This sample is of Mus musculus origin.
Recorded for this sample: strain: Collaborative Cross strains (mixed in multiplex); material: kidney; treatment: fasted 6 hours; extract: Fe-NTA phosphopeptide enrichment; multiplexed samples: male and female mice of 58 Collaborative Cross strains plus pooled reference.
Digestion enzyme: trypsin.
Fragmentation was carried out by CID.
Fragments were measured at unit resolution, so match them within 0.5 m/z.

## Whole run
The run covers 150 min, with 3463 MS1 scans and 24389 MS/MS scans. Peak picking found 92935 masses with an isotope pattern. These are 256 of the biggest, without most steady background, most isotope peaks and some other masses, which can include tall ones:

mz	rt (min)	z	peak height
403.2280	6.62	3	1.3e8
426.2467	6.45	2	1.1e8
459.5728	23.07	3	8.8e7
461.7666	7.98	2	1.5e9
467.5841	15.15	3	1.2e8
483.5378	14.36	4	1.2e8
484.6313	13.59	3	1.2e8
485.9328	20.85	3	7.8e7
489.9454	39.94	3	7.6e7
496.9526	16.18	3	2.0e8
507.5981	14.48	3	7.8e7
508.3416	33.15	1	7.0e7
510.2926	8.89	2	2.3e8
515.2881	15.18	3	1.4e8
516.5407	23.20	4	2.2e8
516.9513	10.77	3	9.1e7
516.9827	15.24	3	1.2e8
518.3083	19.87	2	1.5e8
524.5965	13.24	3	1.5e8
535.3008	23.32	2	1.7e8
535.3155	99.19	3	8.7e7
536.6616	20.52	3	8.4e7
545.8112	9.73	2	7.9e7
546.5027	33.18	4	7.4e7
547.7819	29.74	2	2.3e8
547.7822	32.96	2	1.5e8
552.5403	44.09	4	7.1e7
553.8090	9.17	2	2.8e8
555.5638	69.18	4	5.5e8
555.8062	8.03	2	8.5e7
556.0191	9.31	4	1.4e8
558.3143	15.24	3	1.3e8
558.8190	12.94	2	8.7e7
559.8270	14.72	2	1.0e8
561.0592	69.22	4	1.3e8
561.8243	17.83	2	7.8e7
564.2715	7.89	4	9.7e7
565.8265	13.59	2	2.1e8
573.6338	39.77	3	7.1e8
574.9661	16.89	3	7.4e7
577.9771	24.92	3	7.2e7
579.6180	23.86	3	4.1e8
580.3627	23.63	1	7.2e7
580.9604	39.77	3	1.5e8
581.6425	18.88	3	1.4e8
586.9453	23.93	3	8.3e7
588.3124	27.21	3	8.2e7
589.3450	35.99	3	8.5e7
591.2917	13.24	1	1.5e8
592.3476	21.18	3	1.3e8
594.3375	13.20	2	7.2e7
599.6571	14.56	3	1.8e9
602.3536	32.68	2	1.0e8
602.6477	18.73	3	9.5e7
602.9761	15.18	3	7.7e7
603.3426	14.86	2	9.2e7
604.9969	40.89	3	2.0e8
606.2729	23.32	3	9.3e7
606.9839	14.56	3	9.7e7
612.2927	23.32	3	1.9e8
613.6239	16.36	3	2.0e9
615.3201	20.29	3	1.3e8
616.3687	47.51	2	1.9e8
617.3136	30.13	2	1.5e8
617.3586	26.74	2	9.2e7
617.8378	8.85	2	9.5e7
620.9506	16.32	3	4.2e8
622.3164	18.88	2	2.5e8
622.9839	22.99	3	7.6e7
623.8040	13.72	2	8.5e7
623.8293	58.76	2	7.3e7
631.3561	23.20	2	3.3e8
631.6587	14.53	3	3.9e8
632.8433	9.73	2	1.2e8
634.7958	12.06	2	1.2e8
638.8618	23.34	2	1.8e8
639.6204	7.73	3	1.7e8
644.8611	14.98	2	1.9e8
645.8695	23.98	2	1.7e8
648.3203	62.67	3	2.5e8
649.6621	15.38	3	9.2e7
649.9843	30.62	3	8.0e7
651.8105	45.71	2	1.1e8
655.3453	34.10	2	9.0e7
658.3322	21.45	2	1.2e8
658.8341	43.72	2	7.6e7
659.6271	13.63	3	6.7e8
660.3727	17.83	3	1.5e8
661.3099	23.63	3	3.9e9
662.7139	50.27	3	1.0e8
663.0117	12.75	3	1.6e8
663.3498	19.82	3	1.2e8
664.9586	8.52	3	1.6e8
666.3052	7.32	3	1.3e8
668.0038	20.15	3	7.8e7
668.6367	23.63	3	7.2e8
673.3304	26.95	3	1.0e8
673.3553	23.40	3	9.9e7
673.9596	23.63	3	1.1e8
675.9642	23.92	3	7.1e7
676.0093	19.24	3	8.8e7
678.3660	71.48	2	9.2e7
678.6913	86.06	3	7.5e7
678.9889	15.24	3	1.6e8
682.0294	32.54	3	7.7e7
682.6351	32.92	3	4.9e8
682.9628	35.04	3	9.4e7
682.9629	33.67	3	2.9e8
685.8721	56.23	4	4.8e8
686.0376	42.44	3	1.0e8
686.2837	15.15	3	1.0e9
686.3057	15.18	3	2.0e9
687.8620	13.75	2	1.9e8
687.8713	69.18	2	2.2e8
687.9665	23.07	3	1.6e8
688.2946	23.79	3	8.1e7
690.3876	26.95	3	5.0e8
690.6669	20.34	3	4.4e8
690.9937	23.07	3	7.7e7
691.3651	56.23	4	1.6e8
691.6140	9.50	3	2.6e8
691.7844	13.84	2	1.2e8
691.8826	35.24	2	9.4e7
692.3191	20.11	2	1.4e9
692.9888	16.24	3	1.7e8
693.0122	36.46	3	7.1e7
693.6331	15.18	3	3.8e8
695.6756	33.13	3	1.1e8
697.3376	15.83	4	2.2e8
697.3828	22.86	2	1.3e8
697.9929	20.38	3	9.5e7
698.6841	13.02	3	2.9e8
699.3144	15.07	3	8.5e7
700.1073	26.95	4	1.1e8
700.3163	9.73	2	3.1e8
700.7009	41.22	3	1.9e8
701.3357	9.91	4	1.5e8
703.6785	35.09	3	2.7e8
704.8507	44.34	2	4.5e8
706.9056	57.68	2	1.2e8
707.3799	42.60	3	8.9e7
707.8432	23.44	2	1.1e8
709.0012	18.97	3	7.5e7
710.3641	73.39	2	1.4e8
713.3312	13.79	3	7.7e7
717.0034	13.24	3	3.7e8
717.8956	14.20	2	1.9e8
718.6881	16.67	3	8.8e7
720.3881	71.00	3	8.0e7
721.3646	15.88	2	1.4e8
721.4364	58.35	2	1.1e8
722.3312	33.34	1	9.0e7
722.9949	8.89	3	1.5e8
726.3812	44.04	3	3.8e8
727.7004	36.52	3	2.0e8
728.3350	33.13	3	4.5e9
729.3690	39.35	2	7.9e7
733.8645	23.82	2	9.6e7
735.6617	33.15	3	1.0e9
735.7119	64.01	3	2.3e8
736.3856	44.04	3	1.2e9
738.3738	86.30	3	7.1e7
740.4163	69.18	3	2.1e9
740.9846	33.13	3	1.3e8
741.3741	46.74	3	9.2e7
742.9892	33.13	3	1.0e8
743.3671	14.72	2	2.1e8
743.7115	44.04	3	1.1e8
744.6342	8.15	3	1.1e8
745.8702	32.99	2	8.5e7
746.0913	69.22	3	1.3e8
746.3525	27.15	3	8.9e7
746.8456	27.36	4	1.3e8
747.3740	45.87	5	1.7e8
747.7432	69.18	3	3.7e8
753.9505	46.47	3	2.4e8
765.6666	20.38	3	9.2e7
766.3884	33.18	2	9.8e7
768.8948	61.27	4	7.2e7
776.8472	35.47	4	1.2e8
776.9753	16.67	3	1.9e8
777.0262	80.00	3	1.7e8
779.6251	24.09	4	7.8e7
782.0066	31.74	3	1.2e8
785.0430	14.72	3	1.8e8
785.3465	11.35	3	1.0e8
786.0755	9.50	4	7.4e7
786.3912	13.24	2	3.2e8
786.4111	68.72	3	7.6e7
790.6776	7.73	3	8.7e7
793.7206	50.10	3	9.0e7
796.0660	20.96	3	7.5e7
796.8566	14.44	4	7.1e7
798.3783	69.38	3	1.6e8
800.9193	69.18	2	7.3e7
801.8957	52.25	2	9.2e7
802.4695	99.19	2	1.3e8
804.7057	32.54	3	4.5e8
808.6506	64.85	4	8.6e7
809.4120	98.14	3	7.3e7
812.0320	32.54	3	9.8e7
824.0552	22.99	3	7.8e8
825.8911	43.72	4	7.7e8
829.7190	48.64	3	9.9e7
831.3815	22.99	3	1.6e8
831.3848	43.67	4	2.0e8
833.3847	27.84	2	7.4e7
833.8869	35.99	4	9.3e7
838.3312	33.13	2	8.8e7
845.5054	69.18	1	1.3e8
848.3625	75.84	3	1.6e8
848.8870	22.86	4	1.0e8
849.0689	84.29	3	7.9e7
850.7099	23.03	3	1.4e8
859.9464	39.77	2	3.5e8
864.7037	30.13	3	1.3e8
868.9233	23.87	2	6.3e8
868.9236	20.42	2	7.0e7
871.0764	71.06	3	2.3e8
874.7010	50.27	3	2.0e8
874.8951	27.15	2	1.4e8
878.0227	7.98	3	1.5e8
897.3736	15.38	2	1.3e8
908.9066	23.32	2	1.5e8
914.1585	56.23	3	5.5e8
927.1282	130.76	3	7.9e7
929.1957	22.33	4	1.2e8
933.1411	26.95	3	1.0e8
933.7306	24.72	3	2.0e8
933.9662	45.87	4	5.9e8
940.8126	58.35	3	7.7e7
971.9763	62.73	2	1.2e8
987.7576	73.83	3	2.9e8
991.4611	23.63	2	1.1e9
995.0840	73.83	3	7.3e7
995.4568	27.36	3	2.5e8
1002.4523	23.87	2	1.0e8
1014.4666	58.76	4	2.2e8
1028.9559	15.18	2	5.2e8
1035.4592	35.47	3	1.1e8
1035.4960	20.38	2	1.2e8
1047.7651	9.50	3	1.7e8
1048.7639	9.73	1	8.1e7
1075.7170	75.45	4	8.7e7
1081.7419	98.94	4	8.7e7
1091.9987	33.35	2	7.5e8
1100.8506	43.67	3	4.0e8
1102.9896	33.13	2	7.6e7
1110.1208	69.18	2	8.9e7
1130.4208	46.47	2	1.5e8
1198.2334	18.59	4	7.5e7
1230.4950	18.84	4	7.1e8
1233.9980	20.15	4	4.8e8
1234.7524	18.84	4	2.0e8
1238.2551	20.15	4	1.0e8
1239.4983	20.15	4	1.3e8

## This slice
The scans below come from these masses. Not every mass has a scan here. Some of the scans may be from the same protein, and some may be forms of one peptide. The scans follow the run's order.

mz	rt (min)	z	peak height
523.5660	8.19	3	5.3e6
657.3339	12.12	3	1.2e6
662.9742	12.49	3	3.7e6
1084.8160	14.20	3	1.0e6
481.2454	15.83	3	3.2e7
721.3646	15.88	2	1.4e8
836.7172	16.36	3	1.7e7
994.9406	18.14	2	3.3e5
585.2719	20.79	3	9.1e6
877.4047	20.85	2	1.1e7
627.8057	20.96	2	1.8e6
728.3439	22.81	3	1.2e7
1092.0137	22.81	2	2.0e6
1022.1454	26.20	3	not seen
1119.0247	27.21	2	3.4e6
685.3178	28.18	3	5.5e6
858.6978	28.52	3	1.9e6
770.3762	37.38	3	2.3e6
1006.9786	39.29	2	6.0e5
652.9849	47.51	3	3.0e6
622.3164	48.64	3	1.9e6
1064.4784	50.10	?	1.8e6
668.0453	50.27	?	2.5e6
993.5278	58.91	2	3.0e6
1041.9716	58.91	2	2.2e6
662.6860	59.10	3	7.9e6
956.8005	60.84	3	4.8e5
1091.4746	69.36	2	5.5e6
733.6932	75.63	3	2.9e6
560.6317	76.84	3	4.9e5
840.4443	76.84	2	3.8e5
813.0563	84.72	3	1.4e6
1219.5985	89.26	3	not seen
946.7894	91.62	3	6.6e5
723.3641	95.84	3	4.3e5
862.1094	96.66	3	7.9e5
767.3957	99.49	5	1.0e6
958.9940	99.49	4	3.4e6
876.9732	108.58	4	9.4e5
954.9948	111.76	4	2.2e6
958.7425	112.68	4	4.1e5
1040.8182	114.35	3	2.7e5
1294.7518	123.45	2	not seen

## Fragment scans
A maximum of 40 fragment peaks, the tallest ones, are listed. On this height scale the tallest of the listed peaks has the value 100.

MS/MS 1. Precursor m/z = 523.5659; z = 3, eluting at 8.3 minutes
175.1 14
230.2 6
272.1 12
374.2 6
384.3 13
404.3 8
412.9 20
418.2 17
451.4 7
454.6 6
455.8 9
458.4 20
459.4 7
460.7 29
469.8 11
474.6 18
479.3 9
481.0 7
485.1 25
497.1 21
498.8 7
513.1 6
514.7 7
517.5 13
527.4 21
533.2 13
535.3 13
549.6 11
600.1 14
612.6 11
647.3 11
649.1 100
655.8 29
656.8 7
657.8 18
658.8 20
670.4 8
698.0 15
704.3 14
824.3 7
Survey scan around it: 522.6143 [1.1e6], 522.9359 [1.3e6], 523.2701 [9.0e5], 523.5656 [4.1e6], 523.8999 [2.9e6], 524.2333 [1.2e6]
Annotation: 175.1 [y1] | 418.2 [y3] | 533.2 [y4] | 670.4 [y5] | 384.3 [y6(2+)] | 824.3 [y7] | 412.9 [y7(2+)] | 549.6 [y9(2+)] | 698.0 [b9(2+)] | 272.1 [y2-H2O] | 647.3 [b3-H3PO4] | 704.3 [b4-H3PO4] | 469.8 [b6-H3PO4(2+)] | 527.4 [b7-H3PO4(2+)] | 649.1 [b9-H3PO4(2+)]
First choice: (+304.21)-S(+79.97)IC(+57.02)GPHDQDR (0.99)

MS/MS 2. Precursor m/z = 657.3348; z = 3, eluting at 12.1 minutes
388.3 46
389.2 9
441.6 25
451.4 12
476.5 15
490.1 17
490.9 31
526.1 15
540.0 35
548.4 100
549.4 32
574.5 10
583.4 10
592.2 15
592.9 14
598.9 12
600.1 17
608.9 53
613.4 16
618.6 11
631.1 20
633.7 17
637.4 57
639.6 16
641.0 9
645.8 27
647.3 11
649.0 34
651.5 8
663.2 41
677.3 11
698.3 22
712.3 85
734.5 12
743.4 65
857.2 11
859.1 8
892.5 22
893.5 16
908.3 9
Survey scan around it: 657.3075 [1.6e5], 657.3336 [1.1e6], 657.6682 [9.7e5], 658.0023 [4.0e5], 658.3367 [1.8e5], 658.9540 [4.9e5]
Annotation: 451.4 [y1] | 548.4 [y2] | 677.3 [y3] | 892.5 [y5] | 734.5 [y10(2+)] | 540.0 [b7(2+)] | 583.4 [b8(2+)] | 647.3 [b9(2+)] | 712.3 [b10(2+)] | 663.2 [b10-H3PO4(2+)] | 490.1 [y10(3+) or b6(2+)] | 651.5 [p-H2O(3+)] | 549.4 [y2 13C] | 893.5 [y5 13C]
First choice: (+304.21)-TPDS(+79.97)GHVSQEPK(+304.21) (0.50); alternatively (+304.21)-T(+79.97)PDSGHVSQEPK(+304.21) (0.50)
The doubt is over which residue is modified.

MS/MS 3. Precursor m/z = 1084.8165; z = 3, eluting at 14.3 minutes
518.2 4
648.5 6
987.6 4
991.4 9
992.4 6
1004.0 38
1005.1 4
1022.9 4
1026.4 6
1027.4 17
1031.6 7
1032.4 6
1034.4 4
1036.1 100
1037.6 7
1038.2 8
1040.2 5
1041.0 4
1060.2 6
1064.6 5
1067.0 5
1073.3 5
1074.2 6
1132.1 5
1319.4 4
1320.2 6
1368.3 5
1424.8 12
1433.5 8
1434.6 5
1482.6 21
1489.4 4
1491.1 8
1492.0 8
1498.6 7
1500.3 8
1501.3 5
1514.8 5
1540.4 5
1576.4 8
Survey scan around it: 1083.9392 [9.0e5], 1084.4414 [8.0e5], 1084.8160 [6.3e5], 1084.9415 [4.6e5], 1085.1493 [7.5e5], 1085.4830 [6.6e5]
Annotation: 518.2 [y4] | 648.5 [y8(2+)] | 991.4 [b8] | 1368.3 [b20(2+)] | 1424.8 [b21(2+)] | 1482.6 [b22(2+)] | 1319.4 [b20-H3PO4(2+)] | 1433.5 [b22-H3PO4(2+)] | 1491.1 [b23-H3PO4(2+)] | 992.4 [b8 13C]
First choice: (+304.21)-EGEAAGGDHETESTS(+79.97)DK(+304.21)ETDIDDR (0.30); alternatively (+304.21)-EGEAAGGDHETES(+79.97)TSDK(+304.21)ETDIDDR (0.30); alternatively (+304.21)-EGEAAGGDHETEST(+79.97)SDK(+304.21)ETDIDDR (0.15); alternatively (+304.21)-EGEAAGGDHET(+79.97)ESTSDK(+304.21)ETDIDDR (0.15)
The doubt is over which residue is modified.

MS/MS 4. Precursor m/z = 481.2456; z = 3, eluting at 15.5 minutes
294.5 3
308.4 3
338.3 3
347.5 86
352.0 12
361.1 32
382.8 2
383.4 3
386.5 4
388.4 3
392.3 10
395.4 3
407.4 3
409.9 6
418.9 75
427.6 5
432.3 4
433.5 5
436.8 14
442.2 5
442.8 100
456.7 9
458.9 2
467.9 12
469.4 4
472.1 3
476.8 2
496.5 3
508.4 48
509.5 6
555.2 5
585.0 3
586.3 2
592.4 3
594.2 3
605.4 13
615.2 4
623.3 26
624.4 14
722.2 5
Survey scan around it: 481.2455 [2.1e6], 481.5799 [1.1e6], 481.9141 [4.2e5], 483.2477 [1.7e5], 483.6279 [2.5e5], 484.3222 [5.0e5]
Annotation: 508.4 [y2] | 623.3 [y3] | 392.3 [b1] | 555.2 [b2] | 722.2 [b3] | 467.9 [b5(2+)] | 605.4 [y3-H2O] | 476.8 [y6-H3PO4(2+)] | 418.9 [b5-H3PO4(2+)] | 352.0 [y4-H2O(2+) or y4-NH3(2+)] | 361.1 [y4(2+) or b4-H3PO4(2+)] | 509.5 [y2 13C]
First choice: (+304.21)-SYS(+79.97)PDGK(+304.21) (0.95)

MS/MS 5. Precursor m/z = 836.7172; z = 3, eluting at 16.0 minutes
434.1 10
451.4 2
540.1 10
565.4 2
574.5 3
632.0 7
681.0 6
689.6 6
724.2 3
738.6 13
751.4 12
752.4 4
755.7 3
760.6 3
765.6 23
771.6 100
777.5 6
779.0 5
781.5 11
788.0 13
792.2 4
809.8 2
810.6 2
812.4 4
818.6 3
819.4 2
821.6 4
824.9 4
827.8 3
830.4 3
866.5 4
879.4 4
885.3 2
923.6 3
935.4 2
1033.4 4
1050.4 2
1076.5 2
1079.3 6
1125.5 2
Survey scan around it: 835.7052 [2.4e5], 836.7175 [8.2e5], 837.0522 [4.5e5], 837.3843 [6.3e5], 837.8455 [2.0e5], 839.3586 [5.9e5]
Annotation: 451.4 [y1] | 565.4 [y2] | 751.4 [y4] | 1033.4 [y6] | 540.1 [b4(2+)] | 681.0 [b6(2+)] | 738.6 [b7(2+)] | 879.4 [b9(2+)] | 935.4 [y6-H3PO4] | 1050.4 [y7-H3PO4] | 724.2 [y10-H3PO4(2+)] | 632.0 [b6-H3PO4(2+)] | 830.4 [b9-H3PO4(2+)] | 923.6 [b11-H3PO4(2+)] | 752.4 [y4 13C]
First choice: (+304.21)-EK(+304.21)PDS(+79.97)DDS(+79.97)DGENK(+304.21) (0.99)

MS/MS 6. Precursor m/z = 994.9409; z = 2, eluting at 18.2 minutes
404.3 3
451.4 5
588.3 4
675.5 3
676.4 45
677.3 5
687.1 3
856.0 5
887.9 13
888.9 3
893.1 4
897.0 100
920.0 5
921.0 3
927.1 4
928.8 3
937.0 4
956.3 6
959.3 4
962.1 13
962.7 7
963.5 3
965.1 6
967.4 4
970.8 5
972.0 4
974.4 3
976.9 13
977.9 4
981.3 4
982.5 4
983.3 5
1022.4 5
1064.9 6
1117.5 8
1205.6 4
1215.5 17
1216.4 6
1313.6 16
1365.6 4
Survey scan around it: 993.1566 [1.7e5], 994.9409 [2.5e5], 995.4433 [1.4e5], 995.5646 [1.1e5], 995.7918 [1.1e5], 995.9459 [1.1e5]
Annotation: 451.4 [y1] | 676.4 [y3] | 404.3 [b1] | 1313.6 [b8] | 1205.6 [y8-H3PO4] | 588.3 [b3-H3PO4] | 675.5 [b4-H3PO4] | 1215.5 [b8-H3PO4] | 677.3 [y3 13C]
First choice: (+304.21)-VS(+79.97)DSES(+79.97)EDPQK(+304.21) (0.75); alternatively (+304.21)-VSDS(+79.97)ES(+79.97)EDPQK(+304.21) (0.15); alternatively (+304.21)-VS(+79.97)DS(+79.97)ESEDPQK(+304.21) (0.10)
The doubt is over which residue is modified.

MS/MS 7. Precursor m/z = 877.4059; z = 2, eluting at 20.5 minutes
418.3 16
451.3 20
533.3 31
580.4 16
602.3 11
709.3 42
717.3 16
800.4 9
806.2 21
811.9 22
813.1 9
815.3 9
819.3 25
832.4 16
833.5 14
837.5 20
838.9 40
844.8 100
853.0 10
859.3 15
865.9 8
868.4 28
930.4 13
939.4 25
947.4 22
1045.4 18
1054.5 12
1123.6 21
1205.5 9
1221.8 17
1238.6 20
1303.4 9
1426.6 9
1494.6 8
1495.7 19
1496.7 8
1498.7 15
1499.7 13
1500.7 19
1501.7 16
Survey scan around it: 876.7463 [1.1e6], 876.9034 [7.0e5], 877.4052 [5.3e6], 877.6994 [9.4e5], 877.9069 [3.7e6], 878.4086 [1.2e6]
Annotation: 451.3 [y1] | 580.4 [y2] | 709.3 [y3] | 939.4 [y5] | 1054.5 [y6] | 418.3 [b1] | 533.3 [b2] | 815.3 [b4] | 930.4 [b5] | 1045.4 [b6] | 1303.4 [b8] | 1123.6 [y7-H3PO4] | 1238.6 [y8-H3PO4] | 602.3 [b3-H3PO4] | 717.3 [b4-H3PO4] | 832.4 [b5-H3PO4] | 947.4 [b6-H3PO4] | 1205.5 [b8-H3PO4] | 868.4 [p-H2O(2+)]
First choice: (+304.21)-IDS(+79.97)DDDEEK(+304.21) (0.99)

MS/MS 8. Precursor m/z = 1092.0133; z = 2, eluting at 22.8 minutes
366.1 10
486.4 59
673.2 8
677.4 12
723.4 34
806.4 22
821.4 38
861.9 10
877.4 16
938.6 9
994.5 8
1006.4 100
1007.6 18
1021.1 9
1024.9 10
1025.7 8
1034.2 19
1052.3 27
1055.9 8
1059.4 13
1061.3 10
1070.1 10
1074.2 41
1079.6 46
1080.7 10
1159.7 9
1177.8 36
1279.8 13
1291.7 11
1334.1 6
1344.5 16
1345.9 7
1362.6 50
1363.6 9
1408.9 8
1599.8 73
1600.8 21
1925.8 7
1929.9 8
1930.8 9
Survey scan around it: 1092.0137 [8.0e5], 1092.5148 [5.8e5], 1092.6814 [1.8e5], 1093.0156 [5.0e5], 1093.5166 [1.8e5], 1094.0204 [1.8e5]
Annotation: 486.4 [y4] | 821.4 [y7] | 1177.8 [y11] | 677.4 [b3] | 806.4 [b4] | 877.4 [b5] | 1006.4 [b6] | 1291.7 [b9] | 1362.6 [b10] | 723.4 [y7-H3PO4] | 1079.6 [y11-H3PO4] | 1159.7 [y11-H2O] | 1279.8 [y13-H3PO4] | 1408.9 [y14-H3PO4] | 1344.5 [b10-H2O] | 1345.9 [b10-NH3] | 1599.8 [b13-H3PO4] | 1007.6 [b6 13C] | 1363.6 [b10 13C] | 1600.8 [b13-H3PO4 13C]
First choice: (+304.21)-ENEEAEPSTAPGT(+79.97)PTLR (0.95)

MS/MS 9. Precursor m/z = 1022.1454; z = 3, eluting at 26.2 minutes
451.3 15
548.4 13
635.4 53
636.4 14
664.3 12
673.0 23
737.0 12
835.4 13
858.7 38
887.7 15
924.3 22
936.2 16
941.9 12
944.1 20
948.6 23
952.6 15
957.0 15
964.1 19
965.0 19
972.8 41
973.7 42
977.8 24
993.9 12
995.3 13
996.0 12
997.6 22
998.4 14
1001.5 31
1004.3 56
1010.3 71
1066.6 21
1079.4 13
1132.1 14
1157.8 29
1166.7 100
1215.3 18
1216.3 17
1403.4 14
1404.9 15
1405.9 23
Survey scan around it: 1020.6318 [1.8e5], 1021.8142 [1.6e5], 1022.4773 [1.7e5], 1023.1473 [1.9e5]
Annotation: 451.3 [y1] | 635.4 [y3] | 993.9 [y15(2+)] | 1079.4 [b7] | 673.0 [b9(2+)] | 737.0 [b11(2+)] | 858.7 [b13(2+)] | 952.6 [b15(2+)] | 1010.3 [b16(2+)] | 1066.6 [b17(2+)] | 1132.1 [b18(2+)] | 835.4 [y5-H3PO4] | 948.6 [y6-H3PO4] | 1166.7 [b19-H3PO4(2+)] | 1215.3 [b20-H3PO4(2+) or b19(2+)] | 636.4 [y3 13C]
First choice: (+304.21)-STQSENQHQGAQDTSDLMS(+79.97)PSK(+304.21) (0.99)

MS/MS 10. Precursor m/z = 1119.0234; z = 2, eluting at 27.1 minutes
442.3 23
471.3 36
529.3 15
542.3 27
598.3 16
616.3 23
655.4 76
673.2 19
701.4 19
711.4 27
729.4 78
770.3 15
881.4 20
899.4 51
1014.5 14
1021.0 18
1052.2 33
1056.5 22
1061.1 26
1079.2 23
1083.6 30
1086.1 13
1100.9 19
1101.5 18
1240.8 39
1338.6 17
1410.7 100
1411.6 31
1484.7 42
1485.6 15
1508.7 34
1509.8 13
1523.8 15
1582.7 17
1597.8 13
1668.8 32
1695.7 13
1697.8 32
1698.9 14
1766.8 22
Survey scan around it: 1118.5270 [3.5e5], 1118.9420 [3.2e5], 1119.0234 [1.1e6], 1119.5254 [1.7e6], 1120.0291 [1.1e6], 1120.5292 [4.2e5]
Annotation: 471.3 [y4] | 542.3 [y5] | 655.4 [y6] | 770.3 [y7] | 899.4 [y8] | 1014.5 [y9] | 1508.7 [y13] | 442.3 [b1] | 529.3 [b2] | 616.3 [b3] | 729.4 [b4] | 1056.5 [b7] | 1338.6 [b9] | 1582.7 [b11] | 1695.7 [b12] | 1766.8 [b13] | 881.4 [y8-H2O] | 1410.7 [y13-H3PO4] | 1523.8 [y14-H3PO4] | 1697.8 [y16-H3PO4] | 598.3 [b3-H2O] | 711.4 [b4-H2O] | 1484.7 [b11-H3PO4] | 1597.8 [b12-H3PO4] | 1668.8 [b13-H3PO4] | 701.4 [a4] | 1485.6 [b11-H3PO4 13C] | 1509.8 [y13 13C] | 1698.9 [y16-H3PO4 13C]
First choice: (+304.21)-HSSLPTES(+79.97)DEDIAPAQR (0.75); alternatively (+304.21)-HSSLPT(+79.97)ESDEDIAPAQR (0.25)
The doubt is over which residue is modified.

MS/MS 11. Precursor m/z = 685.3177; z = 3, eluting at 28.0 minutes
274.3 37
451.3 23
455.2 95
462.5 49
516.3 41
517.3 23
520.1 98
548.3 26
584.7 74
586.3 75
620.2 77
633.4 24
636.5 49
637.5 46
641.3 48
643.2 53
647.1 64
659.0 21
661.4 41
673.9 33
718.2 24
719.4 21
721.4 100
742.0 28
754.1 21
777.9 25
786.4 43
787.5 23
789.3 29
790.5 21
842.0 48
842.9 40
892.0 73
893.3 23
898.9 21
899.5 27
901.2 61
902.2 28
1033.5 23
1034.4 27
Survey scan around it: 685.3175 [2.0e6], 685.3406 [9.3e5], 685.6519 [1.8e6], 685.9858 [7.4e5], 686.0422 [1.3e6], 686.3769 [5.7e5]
Annotation: 274.3 [y2] | 516.3 [y4] | 718.2 [y6] | 789.3 [y7] | 1033.5 [y9] | 586.3 [y10(2+)] | 633.4 [b8(2+)] | 786.4 [b5-H3PO4] | 462.5 [b6-H3PO4(2+)] | 520.1 [b7-H3PO4(2+)] | 584.7 [b8-H3PO4(2+)] | 842.0 [b13-H3PO4(2+)] | 787.5 [b5-H3PO4 13C]
First choice: (+304.21)-S(+79.97)PSVEHDEASDLEVR (0.70); alternatively (+304.21)-SPS(+79.97)VEHDEASDLEVR (0.30)
The doubt is over which residue is modified.

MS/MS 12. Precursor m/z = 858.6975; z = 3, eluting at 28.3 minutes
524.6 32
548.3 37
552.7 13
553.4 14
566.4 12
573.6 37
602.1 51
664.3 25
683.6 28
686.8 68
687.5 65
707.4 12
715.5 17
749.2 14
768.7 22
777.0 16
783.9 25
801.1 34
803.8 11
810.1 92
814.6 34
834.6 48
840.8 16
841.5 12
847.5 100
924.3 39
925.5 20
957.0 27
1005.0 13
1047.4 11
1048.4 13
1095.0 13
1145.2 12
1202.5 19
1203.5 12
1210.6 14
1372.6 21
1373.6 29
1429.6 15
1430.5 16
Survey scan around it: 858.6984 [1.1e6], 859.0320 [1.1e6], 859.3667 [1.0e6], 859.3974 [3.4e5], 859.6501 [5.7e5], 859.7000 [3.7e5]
Annotation: 566.4 [y6] | 1048.4 [y12] | 524.6 [y12(2+)] | 573.6 [y13(2+)] | 1202.5 [y14] | 602.1 [y14(2+)] | 683.6 [y15(2+)] | 768.7 [y17(2+)] | 664.3 [b4] | 924.3 [b6] | 1372.6 [b11] | 686.8 [b11(2+)] | 1429.6 [b12] | 715.5 [b12(2+)] | 1005.0 [b19(2+)] | 1047.4 [y13-H3PO4] | 552.7 [y14-H3PO4(2+)] | 777.0 [y19-H3PO4(2+)] | 1095.0 [b22-H3PO4(2+)] | 548.3 [y6-H2O or b9(2+)] | 925.5 [b6 13C] | 1203.5 [y14 13C] | 1430.5 [b12 13C]
First choice: (+304.21)-NMGGPYGGGNYGPGGSGGS(+79.97)GGYGGR (0.65); alternatively (+304.21)-NMGGPYGGGNYGPGGS(+79.97)GGSGGYGGR (0.20)
The doubt is over which residue is modified.

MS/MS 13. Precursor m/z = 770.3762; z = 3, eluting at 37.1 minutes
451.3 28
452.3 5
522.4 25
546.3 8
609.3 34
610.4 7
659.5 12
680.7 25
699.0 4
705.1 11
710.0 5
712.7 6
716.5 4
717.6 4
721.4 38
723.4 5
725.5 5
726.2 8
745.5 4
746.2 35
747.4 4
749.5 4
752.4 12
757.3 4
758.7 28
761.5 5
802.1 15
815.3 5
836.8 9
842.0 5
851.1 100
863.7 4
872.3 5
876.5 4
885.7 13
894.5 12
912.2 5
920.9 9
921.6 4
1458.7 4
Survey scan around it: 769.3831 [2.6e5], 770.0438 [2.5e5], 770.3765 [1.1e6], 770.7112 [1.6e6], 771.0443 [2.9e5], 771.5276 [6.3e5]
Annotation: 451.3 [y1] | 522.4 [y2] | 609.3 [y3] | 546.3 [b3] | 659.5 [b4] | 746.2 [b5] | 1458.7 [b11] | 758.7 [b12(2+)] | 815.3 [b13(2+)] | 851.1 [b14(2+)] | 894.5 [b15(2+)] | 680.7 [b11-H3PO4(2+)] | 749.5 [b12-H2O(2+)] | 802.1 [b14-H3PO4(2+)] | 842.0 [b14-H2O(2+)] | 885.7 [b15-H2O(2+)] | 920.9 [b16-H2O(2+)] | 452.3 [y1 13C] | 610.4 [y3 13C] | 747.4 [b5 13C]
First choice: (+304.21)-AAVLSDS(+79.97)EDDAGNASAK(+304.21) (0.60); alternatively (+304.21)-AAVLS(+79.97)DSEDDAGNASAK(+304.21) (0.40)
The doubt is over which residue is modified.

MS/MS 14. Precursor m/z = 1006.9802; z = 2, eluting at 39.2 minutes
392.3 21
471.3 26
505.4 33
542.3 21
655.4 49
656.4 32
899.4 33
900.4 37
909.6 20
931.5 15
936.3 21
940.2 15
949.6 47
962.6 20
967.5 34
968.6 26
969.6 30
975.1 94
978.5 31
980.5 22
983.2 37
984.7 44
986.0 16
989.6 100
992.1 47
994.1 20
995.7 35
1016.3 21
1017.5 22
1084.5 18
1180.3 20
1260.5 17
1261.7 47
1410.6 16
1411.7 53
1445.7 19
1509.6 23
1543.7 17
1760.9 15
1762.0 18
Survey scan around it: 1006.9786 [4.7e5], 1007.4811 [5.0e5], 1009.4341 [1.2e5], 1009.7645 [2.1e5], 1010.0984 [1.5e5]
Annotation: 471.3 [y4] | 542.3 [y5] | 655.4 [y6] | 899.4 [y8] | 1411.7 [y12] | 392.3 [b1] | 505.4 [b2] | 1084.5 [y10-NH3] | 1410.6 [y13-H3PO4] | 1260.5 [b9-H3PO4]
First choice: (+304.21)-SLPT(+79.97)ESDEDIAPAQR (0.55); alternatively (+304.21)-SLPTES(+79.97)DEDIAPAQR (0.40)
The doubt is over which residue is modified.

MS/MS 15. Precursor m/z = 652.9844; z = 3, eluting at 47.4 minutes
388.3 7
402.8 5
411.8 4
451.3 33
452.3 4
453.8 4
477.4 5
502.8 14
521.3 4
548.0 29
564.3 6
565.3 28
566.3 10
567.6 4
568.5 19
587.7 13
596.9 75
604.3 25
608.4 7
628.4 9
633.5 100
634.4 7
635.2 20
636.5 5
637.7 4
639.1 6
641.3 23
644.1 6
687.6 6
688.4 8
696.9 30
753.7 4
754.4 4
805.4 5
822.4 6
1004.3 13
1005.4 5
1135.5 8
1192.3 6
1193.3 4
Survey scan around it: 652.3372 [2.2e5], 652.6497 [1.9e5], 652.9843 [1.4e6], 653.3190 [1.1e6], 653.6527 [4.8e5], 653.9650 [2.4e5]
Annotation: 451.3 [y1] | 565.3 [y2] | 822.4 [y5] | 411.8 [y5(2+)] | 477.4 [y6(2+)] | 1004.3 [b6] | 502.8 [b6(2+)] | 1135.5 [b7] | 568.5 [b7(2+)] | 1192.3 [b8] | 596.9 [b8(2+)] | 696.9 [b10(2+)] | 753.7 [b11(2+)] | 805.4 [y5-NH3] | 453.8 [b6-H3PO4(2+)] | 548.0 [b8-H3PO4(2+)] | 587.7 [b8-H2O(2+)] | 604.3 [b9-H3PO4(2+)] | 452.3 [y1 13C] | 566.3 [y2 13C] | 1005.4 [b6 13C] | 1193.3 [b8 13C]
First choice: (+304.21)-SQS(+79.97)MDAMGLSNK(+304.21) (0.50); alternatively (+304.21)-S(+79.97)QSMDAMGLSNK(+304.21) (0.50)
The doubt is over which residue is modified.

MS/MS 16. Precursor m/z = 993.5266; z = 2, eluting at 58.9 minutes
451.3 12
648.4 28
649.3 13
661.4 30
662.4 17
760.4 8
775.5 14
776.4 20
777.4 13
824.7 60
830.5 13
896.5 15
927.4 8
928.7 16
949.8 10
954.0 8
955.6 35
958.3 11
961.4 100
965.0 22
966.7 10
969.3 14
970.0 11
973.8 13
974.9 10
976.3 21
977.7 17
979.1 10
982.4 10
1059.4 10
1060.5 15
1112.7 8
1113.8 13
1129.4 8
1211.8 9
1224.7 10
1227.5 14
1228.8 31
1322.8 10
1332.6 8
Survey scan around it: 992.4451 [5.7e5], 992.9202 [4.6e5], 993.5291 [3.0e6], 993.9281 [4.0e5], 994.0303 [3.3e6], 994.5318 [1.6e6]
Annotation: 451.3 [y1] | 661.4 [y3] | 760.4 [y4] | 648.4 [b3] | 776.4 [b4] | 1059.4 [b7] | 1112.7 [y8-H3PO4] | 1227.5 [b9-H3PO4] | 649.3 [b3 13C]
First choice: (+304.21)-DLDQPADS(+79.97)VPLK(+304.21) (0.99)

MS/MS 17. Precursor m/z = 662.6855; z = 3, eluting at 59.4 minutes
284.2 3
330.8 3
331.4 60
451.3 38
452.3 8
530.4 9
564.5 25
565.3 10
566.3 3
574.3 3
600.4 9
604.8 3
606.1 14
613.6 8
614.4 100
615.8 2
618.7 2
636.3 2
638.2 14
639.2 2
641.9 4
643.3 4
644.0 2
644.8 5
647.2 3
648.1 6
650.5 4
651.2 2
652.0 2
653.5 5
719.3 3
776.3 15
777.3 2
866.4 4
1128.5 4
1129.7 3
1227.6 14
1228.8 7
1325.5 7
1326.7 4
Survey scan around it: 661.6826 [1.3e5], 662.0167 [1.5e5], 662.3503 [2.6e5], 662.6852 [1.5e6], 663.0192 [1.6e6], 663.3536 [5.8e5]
Annotation: 451.3 [y1] | 331.4 [y3(2+)] | 606.1 [y8(2+)] | 776.3 [b4] | 530.4 [b7(2+)] | 613.6 [b8(2+)] | 1325.5 [b9] | 643.3 [y3-H2O] | 1128.5 [b8-H3PO4] | 604.8 [b8-H2O(2+)] | 1227.6 [b9-H3PO4] | 719.3 [b11-H3PO4(2+)] | 564.5 [y2 or b8-H3PO4(2+)] | 452.3 [y1 13C] | 777.3 [b4 13C] | 1228.8 [b9-H3PO4 13C]
First choice: (+304.21)-DLDQPADS(+79.97)VPLK(+304.21) (0.99)

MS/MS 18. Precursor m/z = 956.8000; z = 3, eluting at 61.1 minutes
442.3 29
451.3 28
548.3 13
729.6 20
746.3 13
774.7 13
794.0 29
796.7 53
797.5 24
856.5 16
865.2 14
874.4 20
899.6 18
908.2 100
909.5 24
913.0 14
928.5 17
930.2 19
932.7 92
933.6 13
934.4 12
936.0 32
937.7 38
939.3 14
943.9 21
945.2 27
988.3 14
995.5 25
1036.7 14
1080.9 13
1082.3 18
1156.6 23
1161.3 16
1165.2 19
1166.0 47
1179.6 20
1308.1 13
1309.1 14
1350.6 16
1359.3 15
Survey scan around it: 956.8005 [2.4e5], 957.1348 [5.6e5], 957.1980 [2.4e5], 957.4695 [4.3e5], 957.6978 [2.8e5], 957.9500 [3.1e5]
Annotation: 451.3 [y1] | 796.7 [y11(2+)] | 1082.3 [y16(2+)] | 1166.0 [y17(2+)] | 442.3 [b1] | 1036.7 [b16(2+)] | 909.5 [y4-NH3] | 1156.6 [y17-H2O(2+)] | 1179.6 [b8-H3PO4] | 1080.9 [b17-H3PO4(2+)]
First choice: (+304.21)-HPS(+79.97)IETLDSPTGSHVEWC(+57.02)K(+304.21) (0.50); alternatively (+304.21)-HPSIET(+79.97)LDSPTGSHVEWC(+57.02)K(+304.21) (0.20); alternatively (+304.21)-HPSIETLDS(+79.97)PTGSHVEWC(+57.02)K(+304.21) (0.10); alternatively (+304.21)-HPSIETLDSPTGS(+79.97)HVEWC(+57.02)K(+304.21) (0.10)
The doubt is over which residue is modified.

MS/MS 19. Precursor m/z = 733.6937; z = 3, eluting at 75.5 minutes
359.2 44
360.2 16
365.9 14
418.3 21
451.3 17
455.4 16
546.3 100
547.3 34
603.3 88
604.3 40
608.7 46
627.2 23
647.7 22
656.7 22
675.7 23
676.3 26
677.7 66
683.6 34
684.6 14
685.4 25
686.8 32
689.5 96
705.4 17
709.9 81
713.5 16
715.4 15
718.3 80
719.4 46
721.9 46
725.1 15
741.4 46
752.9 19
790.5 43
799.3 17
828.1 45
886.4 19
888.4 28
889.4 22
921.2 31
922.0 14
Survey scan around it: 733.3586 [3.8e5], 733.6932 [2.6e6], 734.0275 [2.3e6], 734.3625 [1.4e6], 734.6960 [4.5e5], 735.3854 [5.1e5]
Annotation: 359.2 [y3] | 603.3 [y5] | 718.3 [y6] | 888.4 [y8] | 608.7 [y11(2+)] | 418.3 [b1] | 546.3 [b2] | 365.9 [b4(2+)] | 741.4 [b11(2+)] | 921.2 [b14(2+)] | 713.5 [b4-NH3] | 886.4 [b6-H3PO4] | 547.3 [b2 13C] | 604.3 [y5 13C] | 719.4 [y6 13C]
First choice: (+304.21)-LQPSSS(+79.97)PETGLDPFPSR (0.70); alternatively (+304.21)-LQPSS(+79.97)SPETGLDPFPSR (0.15); alternatively (+304.21)-LQPS(+79.97)SSPETGLDPFPSR (0.10)
The doubt is over which residue is modified.

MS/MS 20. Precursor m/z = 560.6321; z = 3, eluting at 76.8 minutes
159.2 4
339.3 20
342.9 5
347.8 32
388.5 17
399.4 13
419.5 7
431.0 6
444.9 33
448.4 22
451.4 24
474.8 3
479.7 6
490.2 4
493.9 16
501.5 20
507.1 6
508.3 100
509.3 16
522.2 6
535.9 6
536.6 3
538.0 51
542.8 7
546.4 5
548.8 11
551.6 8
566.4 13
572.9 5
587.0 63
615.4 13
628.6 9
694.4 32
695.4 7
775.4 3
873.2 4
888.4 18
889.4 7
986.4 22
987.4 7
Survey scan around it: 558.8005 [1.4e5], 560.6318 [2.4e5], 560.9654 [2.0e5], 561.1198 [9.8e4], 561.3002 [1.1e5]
Annotation: 451.4 [y1] | 508.3 [y2] | 694.4 [y3] | 347.8 [y3(2+)] | 546.4 [b3] | 873.2 [b5] | 986.4 [b6] | 493.9 [b6(2+)] | 587.0 [b7(2+)] | 490.2 [y2-H2O] | 775.4 [b5-H3PO4] | 388.5 [b5-H3PO4(2+)] | 888.4 [b6-H3PO4] | 444.9 [b6-H3PO4(2+)] | 538.0 [b7-H3PO4(2+)] | 566.4 [b8-H3PO4(2+)] | 615.4 [b8(2+) or b4-H3PO4] | 159.2 [imm W] | 509.3 [y2 13C] | 889.4 [b6-H3PO4 13C] | 987.4 [b6 13C]
First choice: (+304.21)-AAVS(+79.97)C(+57.02)LWGK(+304.21) (0.90)

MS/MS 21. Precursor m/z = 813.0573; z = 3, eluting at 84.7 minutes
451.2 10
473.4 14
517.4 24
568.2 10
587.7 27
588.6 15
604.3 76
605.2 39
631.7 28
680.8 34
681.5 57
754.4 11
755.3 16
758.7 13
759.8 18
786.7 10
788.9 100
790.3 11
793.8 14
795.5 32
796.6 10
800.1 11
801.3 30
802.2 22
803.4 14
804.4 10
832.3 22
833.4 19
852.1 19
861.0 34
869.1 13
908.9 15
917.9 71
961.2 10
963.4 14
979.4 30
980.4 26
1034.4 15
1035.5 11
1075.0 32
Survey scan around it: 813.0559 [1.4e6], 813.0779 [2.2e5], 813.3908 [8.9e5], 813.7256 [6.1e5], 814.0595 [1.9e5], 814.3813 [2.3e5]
Annotation: 604.3 [y5] | 832.3 [y7] | 979.4 [y8] | 963.4 [b8] | 1034.4 [b9] | 568.2 [b10(2+)] | 861.0 [b15(2+)] | 917.9 [b16(2+)] | 961.2 [b17(2+)] | 1075.0 [b19(2+)] | 631.7 [b12-H3PO4(2+)] | 754.4 [b14-H3PO4(2+)] | 680.8 [b12(2+) or b13-H3PO4(2+)] | 605.2 [y5 13C] | 1035.5 [b9 13C]
First choice: (+304.21)-GTGGVDTAATGS(+79.97)VFDISNLDR (0.70); alternatively (+304.21)-GTGGVDTAAT(+79.97)GSVFDISNLDR (0.15)
The doubt is over which residue is modified.

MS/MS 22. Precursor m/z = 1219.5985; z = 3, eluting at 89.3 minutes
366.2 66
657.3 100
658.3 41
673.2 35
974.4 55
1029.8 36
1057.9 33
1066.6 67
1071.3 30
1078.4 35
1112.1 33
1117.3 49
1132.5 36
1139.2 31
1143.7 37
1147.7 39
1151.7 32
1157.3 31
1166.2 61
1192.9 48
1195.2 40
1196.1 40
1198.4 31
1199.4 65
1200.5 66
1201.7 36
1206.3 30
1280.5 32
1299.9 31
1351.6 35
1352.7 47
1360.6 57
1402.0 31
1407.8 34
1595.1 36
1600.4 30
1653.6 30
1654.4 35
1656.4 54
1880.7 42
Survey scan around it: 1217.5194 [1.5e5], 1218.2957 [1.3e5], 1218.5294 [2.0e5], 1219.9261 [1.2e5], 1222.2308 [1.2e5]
Annotation: 1066.6 [y10] | 1280.5 [y12] | 1029.8 [b17(2+)] | 1351.6 [y13 or y26(2+)]
First choice: (+304.21)-DEGHIVLSGDSNTADQNTFAVDTDSGFLVATR (0.60)

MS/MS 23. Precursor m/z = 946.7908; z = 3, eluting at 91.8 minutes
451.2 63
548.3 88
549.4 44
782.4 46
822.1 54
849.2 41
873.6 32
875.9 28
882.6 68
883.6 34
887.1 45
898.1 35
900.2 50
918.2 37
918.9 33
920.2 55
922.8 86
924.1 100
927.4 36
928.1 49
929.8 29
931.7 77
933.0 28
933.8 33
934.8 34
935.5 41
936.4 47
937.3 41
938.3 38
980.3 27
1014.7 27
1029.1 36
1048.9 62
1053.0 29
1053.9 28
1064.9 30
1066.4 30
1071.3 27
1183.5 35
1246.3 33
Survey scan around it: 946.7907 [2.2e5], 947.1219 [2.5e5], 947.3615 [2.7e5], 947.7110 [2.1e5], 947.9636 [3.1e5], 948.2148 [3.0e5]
Annotation: none
First choice: unassigned

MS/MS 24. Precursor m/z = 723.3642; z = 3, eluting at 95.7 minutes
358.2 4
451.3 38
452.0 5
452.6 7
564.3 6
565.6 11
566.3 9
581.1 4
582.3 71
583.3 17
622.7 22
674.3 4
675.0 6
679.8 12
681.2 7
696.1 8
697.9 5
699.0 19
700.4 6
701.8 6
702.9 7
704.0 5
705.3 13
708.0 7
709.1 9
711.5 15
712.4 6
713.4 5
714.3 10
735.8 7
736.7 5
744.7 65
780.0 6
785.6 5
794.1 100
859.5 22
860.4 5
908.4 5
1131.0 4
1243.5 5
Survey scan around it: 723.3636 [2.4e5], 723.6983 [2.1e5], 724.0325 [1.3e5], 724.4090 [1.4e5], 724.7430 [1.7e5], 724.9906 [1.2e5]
Annotation: 451.3 [y1] | 582.3 [y2] | 681.2 [y3] | 697.9 [y9(2+)] | 565.6 [b7(2+)] | 1243.5 [b8] | 622.7 [b8(2+)] | 679.8 [b9(2+)] | 744.7 [b10(2+)] | 794.1 [b11(2+)] | 859.5 [b12(2+)] | 564.3 [y2-H2O] | 908.4 [y5-NH3] | 583.3 [y2 13C]
First choice: (+304.21)-SS(+79.97)SQENLLDEVMK(+304.21) (0.40); alternatively (+304.21)-SSS(+79.97)QENLLDEVMK(+304.21) (0.35); alternatively (+304.21)-S(+79.97)SSQENLLDEVMK(+304.21) (0.15)
The doubt is over which residue is modified.

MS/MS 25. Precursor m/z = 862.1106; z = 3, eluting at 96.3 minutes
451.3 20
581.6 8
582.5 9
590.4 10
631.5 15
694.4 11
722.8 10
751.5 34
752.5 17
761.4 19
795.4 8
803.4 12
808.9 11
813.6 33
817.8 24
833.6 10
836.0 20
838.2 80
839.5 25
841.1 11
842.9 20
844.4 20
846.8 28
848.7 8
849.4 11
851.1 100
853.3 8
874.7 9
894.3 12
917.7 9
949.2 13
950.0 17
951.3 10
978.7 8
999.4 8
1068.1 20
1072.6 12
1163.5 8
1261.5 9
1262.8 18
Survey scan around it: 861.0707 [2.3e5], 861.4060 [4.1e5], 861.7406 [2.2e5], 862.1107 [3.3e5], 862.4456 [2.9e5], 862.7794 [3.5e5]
Annotation: 451.3 [y1] | 694.4 [y3] | 751.5 [y4] | 838.2 [y5] | 951.3 [y6] | 978.7 [b7] | 1261.5 [b10] | 631.5 [b10(2+)] | 817.8 [b14(2+)] | 582.5 [b10-H3PO4(2+)] | 917.7 [b16(2+) or y16-H3PO4(2+)] | 752.5 [y4 13C]
First choice: (+304.21)-GGSFS(+79.97)GTLAVSDGLLSGNEK(+304.21) (0.40); alternatively (+304.21)-GGS(+79.97)FSGTLAVSDGLLSGNEK(+304.21) (0.35); alternatively (+304.21)-GGSFSGT(+79.97)LAVSDGLLSGNEK(+304.21) (0.15)
The doubt is over which residue is modified.

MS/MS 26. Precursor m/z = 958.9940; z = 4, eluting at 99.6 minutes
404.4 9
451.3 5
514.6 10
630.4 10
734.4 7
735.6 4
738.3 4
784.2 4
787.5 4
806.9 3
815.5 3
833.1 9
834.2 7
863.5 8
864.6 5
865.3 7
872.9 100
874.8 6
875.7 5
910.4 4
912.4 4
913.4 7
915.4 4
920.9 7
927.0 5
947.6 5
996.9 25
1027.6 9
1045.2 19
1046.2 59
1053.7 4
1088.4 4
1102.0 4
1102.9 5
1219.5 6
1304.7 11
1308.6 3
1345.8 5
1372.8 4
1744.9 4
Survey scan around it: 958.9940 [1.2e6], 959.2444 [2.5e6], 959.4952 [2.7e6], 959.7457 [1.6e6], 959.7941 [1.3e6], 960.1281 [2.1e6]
Annotation: 451.3 [y1] | 734.4 [y4] | 1027.6 [y7] | 514.6 [y7(2+)] | 833.1 [y13(2+)] | 996.9 [y16(2+)] | 1045.2 [y17(2+)] | 1102.0 [y18(2+)] | 1219.5 [b10] | 872.9 [b15(2+)] | 920.9 [b16(2+)] | 815.5 [y5-H2O] | 630.4 [b3-H2O] | 947.6 [b17-H2O(2+)]
First choice: (+304.21)-VPM(+15.99)AGVGGTEGPEQLPAPC(+57.02)PSQTGS(+79.97)PPVGLIK(+304.21) (0.65); alternatively (+304.21)-VPM(+15.99)AGVGGTEGPEQLPAPC(+57.02)PS(+79.97)QTGSPPVGLIK(+304.21) (0.15); alternatively (+304.21)-VPM(+15.99)AGVGGTEGPEQLPAPC(+57.02)PSQT(+79.97)GSPPVGLIK(+304.21) (0.05)
The doubt is over which residue is modified.

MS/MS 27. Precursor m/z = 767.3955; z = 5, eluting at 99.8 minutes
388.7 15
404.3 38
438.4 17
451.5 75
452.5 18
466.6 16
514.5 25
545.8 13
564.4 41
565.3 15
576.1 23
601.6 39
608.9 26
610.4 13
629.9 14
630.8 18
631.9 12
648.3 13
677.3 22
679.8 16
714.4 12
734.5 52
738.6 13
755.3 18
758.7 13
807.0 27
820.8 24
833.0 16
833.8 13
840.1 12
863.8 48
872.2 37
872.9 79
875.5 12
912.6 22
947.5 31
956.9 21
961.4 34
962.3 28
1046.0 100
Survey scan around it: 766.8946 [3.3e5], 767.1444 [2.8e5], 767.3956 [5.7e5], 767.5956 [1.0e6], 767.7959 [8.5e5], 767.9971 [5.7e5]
Annotation: 451.5 [y1] | 564.4 [y2] | 734.5 [y4] | 514.5 [y7(2+)] | 833.0 [y13(2+)] | 1046.0 [y17(2+)] | 404.3 [b1] | 648.3 [b3] | 875.5 [b6] | 947.5 [b17-H2O(2+)] | 677.3 [y3 or y10(2+)] | 452.5 [y1 13C] | 565.3 [y2 13C]
First choice: (+304.21)-VPM(+15.99)AGVGGTEGPEQLPAPC(+57.02)PSQTGS(+79.97)PPVGLIK(+304.21) (0.70); alternatively (+304.21)-VPM(+15.99)AGVGGTEGPEQLPAPC(+57.02)PS(+79.97)QTGSPPVGLIK(+304.21) (0.10); alternatively (+304.21)-VPM(+15.99)AGVGGTEGPEQLPAPC(+57.02)PSQT(+79.97)GSPPVGLIK(+304.21) (0.05)
The doubt is over which residue is modified.

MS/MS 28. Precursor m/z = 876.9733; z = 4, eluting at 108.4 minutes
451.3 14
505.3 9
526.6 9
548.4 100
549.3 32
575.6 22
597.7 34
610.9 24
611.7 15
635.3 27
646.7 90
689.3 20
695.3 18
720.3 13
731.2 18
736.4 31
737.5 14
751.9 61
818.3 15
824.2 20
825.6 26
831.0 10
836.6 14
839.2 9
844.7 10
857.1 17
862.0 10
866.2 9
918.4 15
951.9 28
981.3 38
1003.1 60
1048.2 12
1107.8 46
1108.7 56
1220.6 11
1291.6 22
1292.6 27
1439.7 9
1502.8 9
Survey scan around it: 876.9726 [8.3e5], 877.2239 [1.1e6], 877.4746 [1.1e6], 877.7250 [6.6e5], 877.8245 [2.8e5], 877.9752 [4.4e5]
Annotation: 451.3 [y1] | 548.4 [y2] | 635.3 [y3] | 736.4 [y4] | 1108.7 [y8] | 1292.6 [y10] | 1107.8 [y19(2+)] | 505.3 [b2] | 981.3 [b6] | 1220.6 [b9] | 610.9 [b9(2+)] | 1291.6 [b10] | 689.3 [b4-H3PO4] | 646.7 [y10(2+) or b10(2+)] | 918.4 [y15(2+) or b16-H2O(2+)] | 549.3 [y2 13C] | 737.5 [y4 13C]
First choice: (+304.21)-LSTT(+79.97)PPPAAAPIPAPSTEELAASTITSPK(+304.21) (0.55); alternatively (+304.21)-LST(+79.97)TPPPAAAPIPAPSTEELAASTITSPK(+304.21) (0.20); alternatively (+304.21)-LS(+79.97)TTPPPAAAPIPAPSTEELAASTITSPK(+304.21) (0.10)
The doubt is over which residue is modified.

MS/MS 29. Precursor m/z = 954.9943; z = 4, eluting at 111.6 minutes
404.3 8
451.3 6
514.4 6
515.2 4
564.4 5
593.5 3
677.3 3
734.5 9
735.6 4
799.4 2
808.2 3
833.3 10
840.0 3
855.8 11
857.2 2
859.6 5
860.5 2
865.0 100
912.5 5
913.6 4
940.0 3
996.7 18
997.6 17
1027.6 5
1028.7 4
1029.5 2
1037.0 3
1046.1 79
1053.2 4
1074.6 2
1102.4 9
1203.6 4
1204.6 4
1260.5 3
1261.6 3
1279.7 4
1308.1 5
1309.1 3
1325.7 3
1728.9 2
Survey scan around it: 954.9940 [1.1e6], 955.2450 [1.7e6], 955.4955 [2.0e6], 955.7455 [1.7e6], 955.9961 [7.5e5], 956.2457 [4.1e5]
Annotation: 451.3 [y1] | 564.4 [y2] | 734.5 [y4] | 1027.6 [y7] | 514.4 [y7(2+)] | 833.3 [y13(2+)] | 1102.4 [y18(2+)] | 404.3 [b1] | 859.6 [b6] | 1074.6 [b9] | 1203.6 [b10] | 1260.5 [b11] | 996.7 [y17-H3PO4(2+)] | 1053.2 [y18-H3PO4(2+)] | 860.5 [b6 13C] | 1028.7 [y7 13C] | 1261.6 [b11 13C]
First choice: (+304.21)-VPMAGVGGTEGPEQLPAPC(+57.02)PSQTGS(+79.97)PPVGLIK(+304.21) (0.65); alternatively (+304.21)-VPMAGVGGTEGPEQLPAPC(+57.02)PS(+79.97)QTGSPPVGLIK(+304.21) (0.15); alternatively (+304.21)-VPMAGVGGTEGPEQLPAPC(+57.02)PSQT(+79.97)GSPPVGLIK(+304.21) (0.10)
The doubt is over which residue is modified.

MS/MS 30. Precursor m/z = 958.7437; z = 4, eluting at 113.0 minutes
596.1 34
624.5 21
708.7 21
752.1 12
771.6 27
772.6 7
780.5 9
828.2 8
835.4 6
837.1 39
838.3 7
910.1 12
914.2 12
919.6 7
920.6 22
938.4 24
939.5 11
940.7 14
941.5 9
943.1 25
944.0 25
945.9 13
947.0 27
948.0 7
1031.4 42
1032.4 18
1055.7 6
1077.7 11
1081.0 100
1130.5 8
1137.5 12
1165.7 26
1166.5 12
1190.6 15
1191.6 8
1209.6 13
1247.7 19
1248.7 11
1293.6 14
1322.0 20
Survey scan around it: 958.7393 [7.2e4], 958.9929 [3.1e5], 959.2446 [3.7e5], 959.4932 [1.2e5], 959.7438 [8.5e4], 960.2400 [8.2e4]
Annotation: none
First choice: unassigned

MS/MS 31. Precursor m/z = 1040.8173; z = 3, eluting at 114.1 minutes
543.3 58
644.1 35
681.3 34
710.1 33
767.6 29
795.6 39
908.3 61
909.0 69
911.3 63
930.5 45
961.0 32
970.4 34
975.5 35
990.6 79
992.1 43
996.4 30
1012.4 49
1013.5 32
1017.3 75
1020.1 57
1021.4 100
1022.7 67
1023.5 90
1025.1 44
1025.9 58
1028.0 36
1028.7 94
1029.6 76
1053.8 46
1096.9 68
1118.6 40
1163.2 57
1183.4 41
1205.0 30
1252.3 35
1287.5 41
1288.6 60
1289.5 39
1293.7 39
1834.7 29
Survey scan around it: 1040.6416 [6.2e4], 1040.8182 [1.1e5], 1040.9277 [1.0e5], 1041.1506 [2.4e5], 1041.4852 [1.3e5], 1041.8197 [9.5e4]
Annotation: 543.3 [y5] | 710.1 [y6] | 911.3 [y9] | 1287.5 [y13] | 644.1 [y13(2+)] | 909.0 [y18(2+)] | 767.6 [b4] | 930.5 [b5] | 1118.6 [b7] | 961.0 [b14(2+)]
First choice: (+304.21)-DSFLYSTWLDDSVSTTSGGSS(+79.97)PGLTR (0.80); alternatively (+304.21)-DSFLYSTWLDDSVSTTSGGS(+79.97)SPGLTR (0.05)
The doubt is over which residue is modified.

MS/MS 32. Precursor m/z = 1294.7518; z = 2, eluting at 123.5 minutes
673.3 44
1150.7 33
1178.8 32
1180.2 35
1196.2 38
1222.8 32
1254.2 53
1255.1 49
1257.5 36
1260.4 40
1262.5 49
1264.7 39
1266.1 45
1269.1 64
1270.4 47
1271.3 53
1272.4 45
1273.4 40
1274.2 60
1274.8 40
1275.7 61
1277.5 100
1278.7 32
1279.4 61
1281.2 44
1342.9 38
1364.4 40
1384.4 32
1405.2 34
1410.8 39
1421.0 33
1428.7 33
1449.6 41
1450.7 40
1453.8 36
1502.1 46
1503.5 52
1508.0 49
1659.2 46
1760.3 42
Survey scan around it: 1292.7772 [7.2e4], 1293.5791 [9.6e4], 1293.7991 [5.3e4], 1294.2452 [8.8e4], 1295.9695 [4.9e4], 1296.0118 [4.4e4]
Annotation: none
First choice: no peptide assigned

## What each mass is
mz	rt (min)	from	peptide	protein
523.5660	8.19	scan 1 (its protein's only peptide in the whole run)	(+304.21)-S(+79.97)IC(+57.02)GPHDQDR	Abcb1a (rests on one peptide)
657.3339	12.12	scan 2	(+304.21)-TPDS(+79.97)GHVSQEPK(+304.21) (site uncertain)	Rap1gap
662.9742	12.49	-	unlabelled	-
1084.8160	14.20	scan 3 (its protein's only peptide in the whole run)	(+304.21)-EGEAAGGDHETESTS(+79.97)DK(+304.21)ETDIDDR (site uncertain)	Cds1 (rests on one peptide)
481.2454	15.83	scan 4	(+304.21)-SYS(+79.97)PDGK(+304.21)	Matr3
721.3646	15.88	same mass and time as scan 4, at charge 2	(+304.21)-SYS(+79.97)PDGK(+304.21)	Matr3
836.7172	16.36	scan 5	(+304.21)-EK(+304.21)PDS(+79.97)DDS(+79.97)DGENK(+304.21)	Iws1
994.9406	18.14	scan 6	(+304.21)-VS(+79.97)DSES(+79.97)EDPQK(+304.21) (site uncertain)	Iws1
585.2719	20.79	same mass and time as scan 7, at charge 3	(+304.21)-IDS(+79.97)DDDEEK(+304.21)	Iws1
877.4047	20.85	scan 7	(+304.21)-IDS(+79.97)DDDEEK(+304.21)	Iws1
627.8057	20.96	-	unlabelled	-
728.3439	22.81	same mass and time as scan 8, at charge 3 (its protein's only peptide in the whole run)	(+304.21)-ENEEAEPSTAPGT(+79.97)PTLR	Abcc4 (rests on one peptide)
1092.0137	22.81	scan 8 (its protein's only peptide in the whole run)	(+304.21)-ENEEAEPSTAPGT(+79.97)PTLR	Abcc4 (rests on one peptide)
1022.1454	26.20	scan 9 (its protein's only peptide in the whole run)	(+304.21)-STQSENQHQGAQDTSDLMS(+79.97)PSK(+304.21)	Ints10 (rests on one peptide)
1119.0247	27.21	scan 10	(+304.21)-HSSLPTES(+79.97)DEDIAPAQR (site uncertain)	Ap3d1
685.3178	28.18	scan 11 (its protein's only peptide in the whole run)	(+304.21)-S(+79.97)PSVEHDEASDLEVR (site uncertain)	Smtnl2 (rests on one peptide)
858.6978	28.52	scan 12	(+304.21)-NMGGPYGGGNYGPGGSGGS(+79.97)GGYGGR (site uncertain)	Hnrnpa2b1
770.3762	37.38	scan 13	(+304.21)-AAVLSDS(+79.97)EDDAGNASAK(+304.21) (site uncertain)	Iws1
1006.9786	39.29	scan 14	(+304.21)-SLPT(+79.97)ESDEDIAPAQR (site uncertain)	Ap3d1
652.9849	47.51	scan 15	(+304.21)-SQS(+79.97)MDAMGLSNK(+304.21) (site uncertain)	Rap1gap
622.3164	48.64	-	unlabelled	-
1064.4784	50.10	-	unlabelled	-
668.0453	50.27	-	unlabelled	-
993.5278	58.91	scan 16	(+304.21)-DLDQPADS(+79.97)VPLK(+304.21)	Cdh16
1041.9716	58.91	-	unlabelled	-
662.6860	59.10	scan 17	(+304.21)-DLDQPADS(+79.97)VPLK(+304.21)	Cdh16
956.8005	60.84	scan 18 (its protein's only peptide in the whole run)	(+304.21)-HPS(+79.97)IETLDSPTGSHVEWC(+57.02)K(+304.21) (site uncertain)	Mtmr1 (rests on one peptide)
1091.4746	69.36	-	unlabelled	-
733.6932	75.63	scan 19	(+304.21)-LQPSSS(+79.97)PETGLDPFPSR (site uncertain)	Atxn2l
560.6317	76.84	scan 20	(+304.21)-AAVS(+79.97)C(+57.02)LWGK(+304.21)	Hbb-b1 (or a close relative)
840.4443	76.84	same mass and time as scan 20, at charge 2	(+304.21)-AAVS(+79.97)C(+57.02)LWGK(+304.21)	Hbb-b1 (or a close relative)
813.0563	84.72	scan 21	(+304.21)-GTGGVDTAATGS(+79.97)VFDISNLDR (site uncertain)	Ckmt1
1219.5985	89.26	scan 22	(+304.21)-DEGHIVLSGDSNTADQNTFAVDTDSGFLVATR (uncertain)	Cdh16, if the peptide is right
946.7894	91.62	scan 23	unlabelled	-
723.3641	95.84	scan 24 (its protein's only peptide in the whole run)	(+304.21)-SS(+79.97)SQENLLDEVMK(+304.21) (site uncertain)	Ccdc88a (rests on one peptide)
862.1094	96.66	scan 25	(+304.21)-GGSFS(+79.97)GTLAVSDGLLSGNEK(+304.21) (site uncertain)	Krt19 (or a close relative)
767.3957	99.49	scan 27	(+304.21)-VPM(+15.99)AGVGGTEGPEQLPAPC(+57.02)PSQTGS(+79.97)PPVGLIK(+304.21) (site uncertain)	Atxn2l
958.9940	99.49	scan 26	(+304.21)-VPM(+15.99)AGVGGTEGPEQLPAPC(+57.02)PSQTGS(+79.97)PPVGLIK(+304.21) (site uncertain)	Atxn2l
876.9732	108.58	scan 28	(+304.21)-LSTT(+79.97)PPPAAAPIPAPSTEELAASTITSPK(+304.21) (site uncertain)	Ap3d1
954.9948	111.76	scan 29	(+304.21)-VPMAGVGGTEGPEQLPAPC(+57.02)PSQTGS(+79.97)PPVGLIK(+304.21) (site uncertain)	Atxn2l
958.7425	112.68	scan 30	unlabelled	-
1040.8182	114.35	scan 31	(+304.21)-DSFLYSTWLDDSVSTTSGGSS(+79.97)PGLTR (site uncertain)	Rap1gap
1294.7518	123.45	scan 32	unlabelled	-

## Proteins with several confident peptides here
- Scans 2, 15 and 31: 3 peptides of Rap1 GTPase-activating protein 1 (Rap1gap, A2ALS5). These scans cover residues 439-450, 522-533 and 605-630 of its 663 residues.
- Scans 5, 6, 7 and 13: 4 peptides of Protein IWS1 homolog (Iws1, Q8C1D8). These scans cover residues 247-257, 273-285, 319-327 and 339-355 of its 766 residues.
- Scans 10, 14 and 28: 3 peptides of AP-3 complex subunit delta-1 (Ap3d1, O54774). These scans cover residues 753-769 and 867-895 of its 1199 residues.
- Scans 19, 26, 27 and 29: 2 peptides of Ataxin-2-like protein (Atxn2l, Q7TQH0). These scans cover residues 557-573 and 613-644 of its 1049 residues.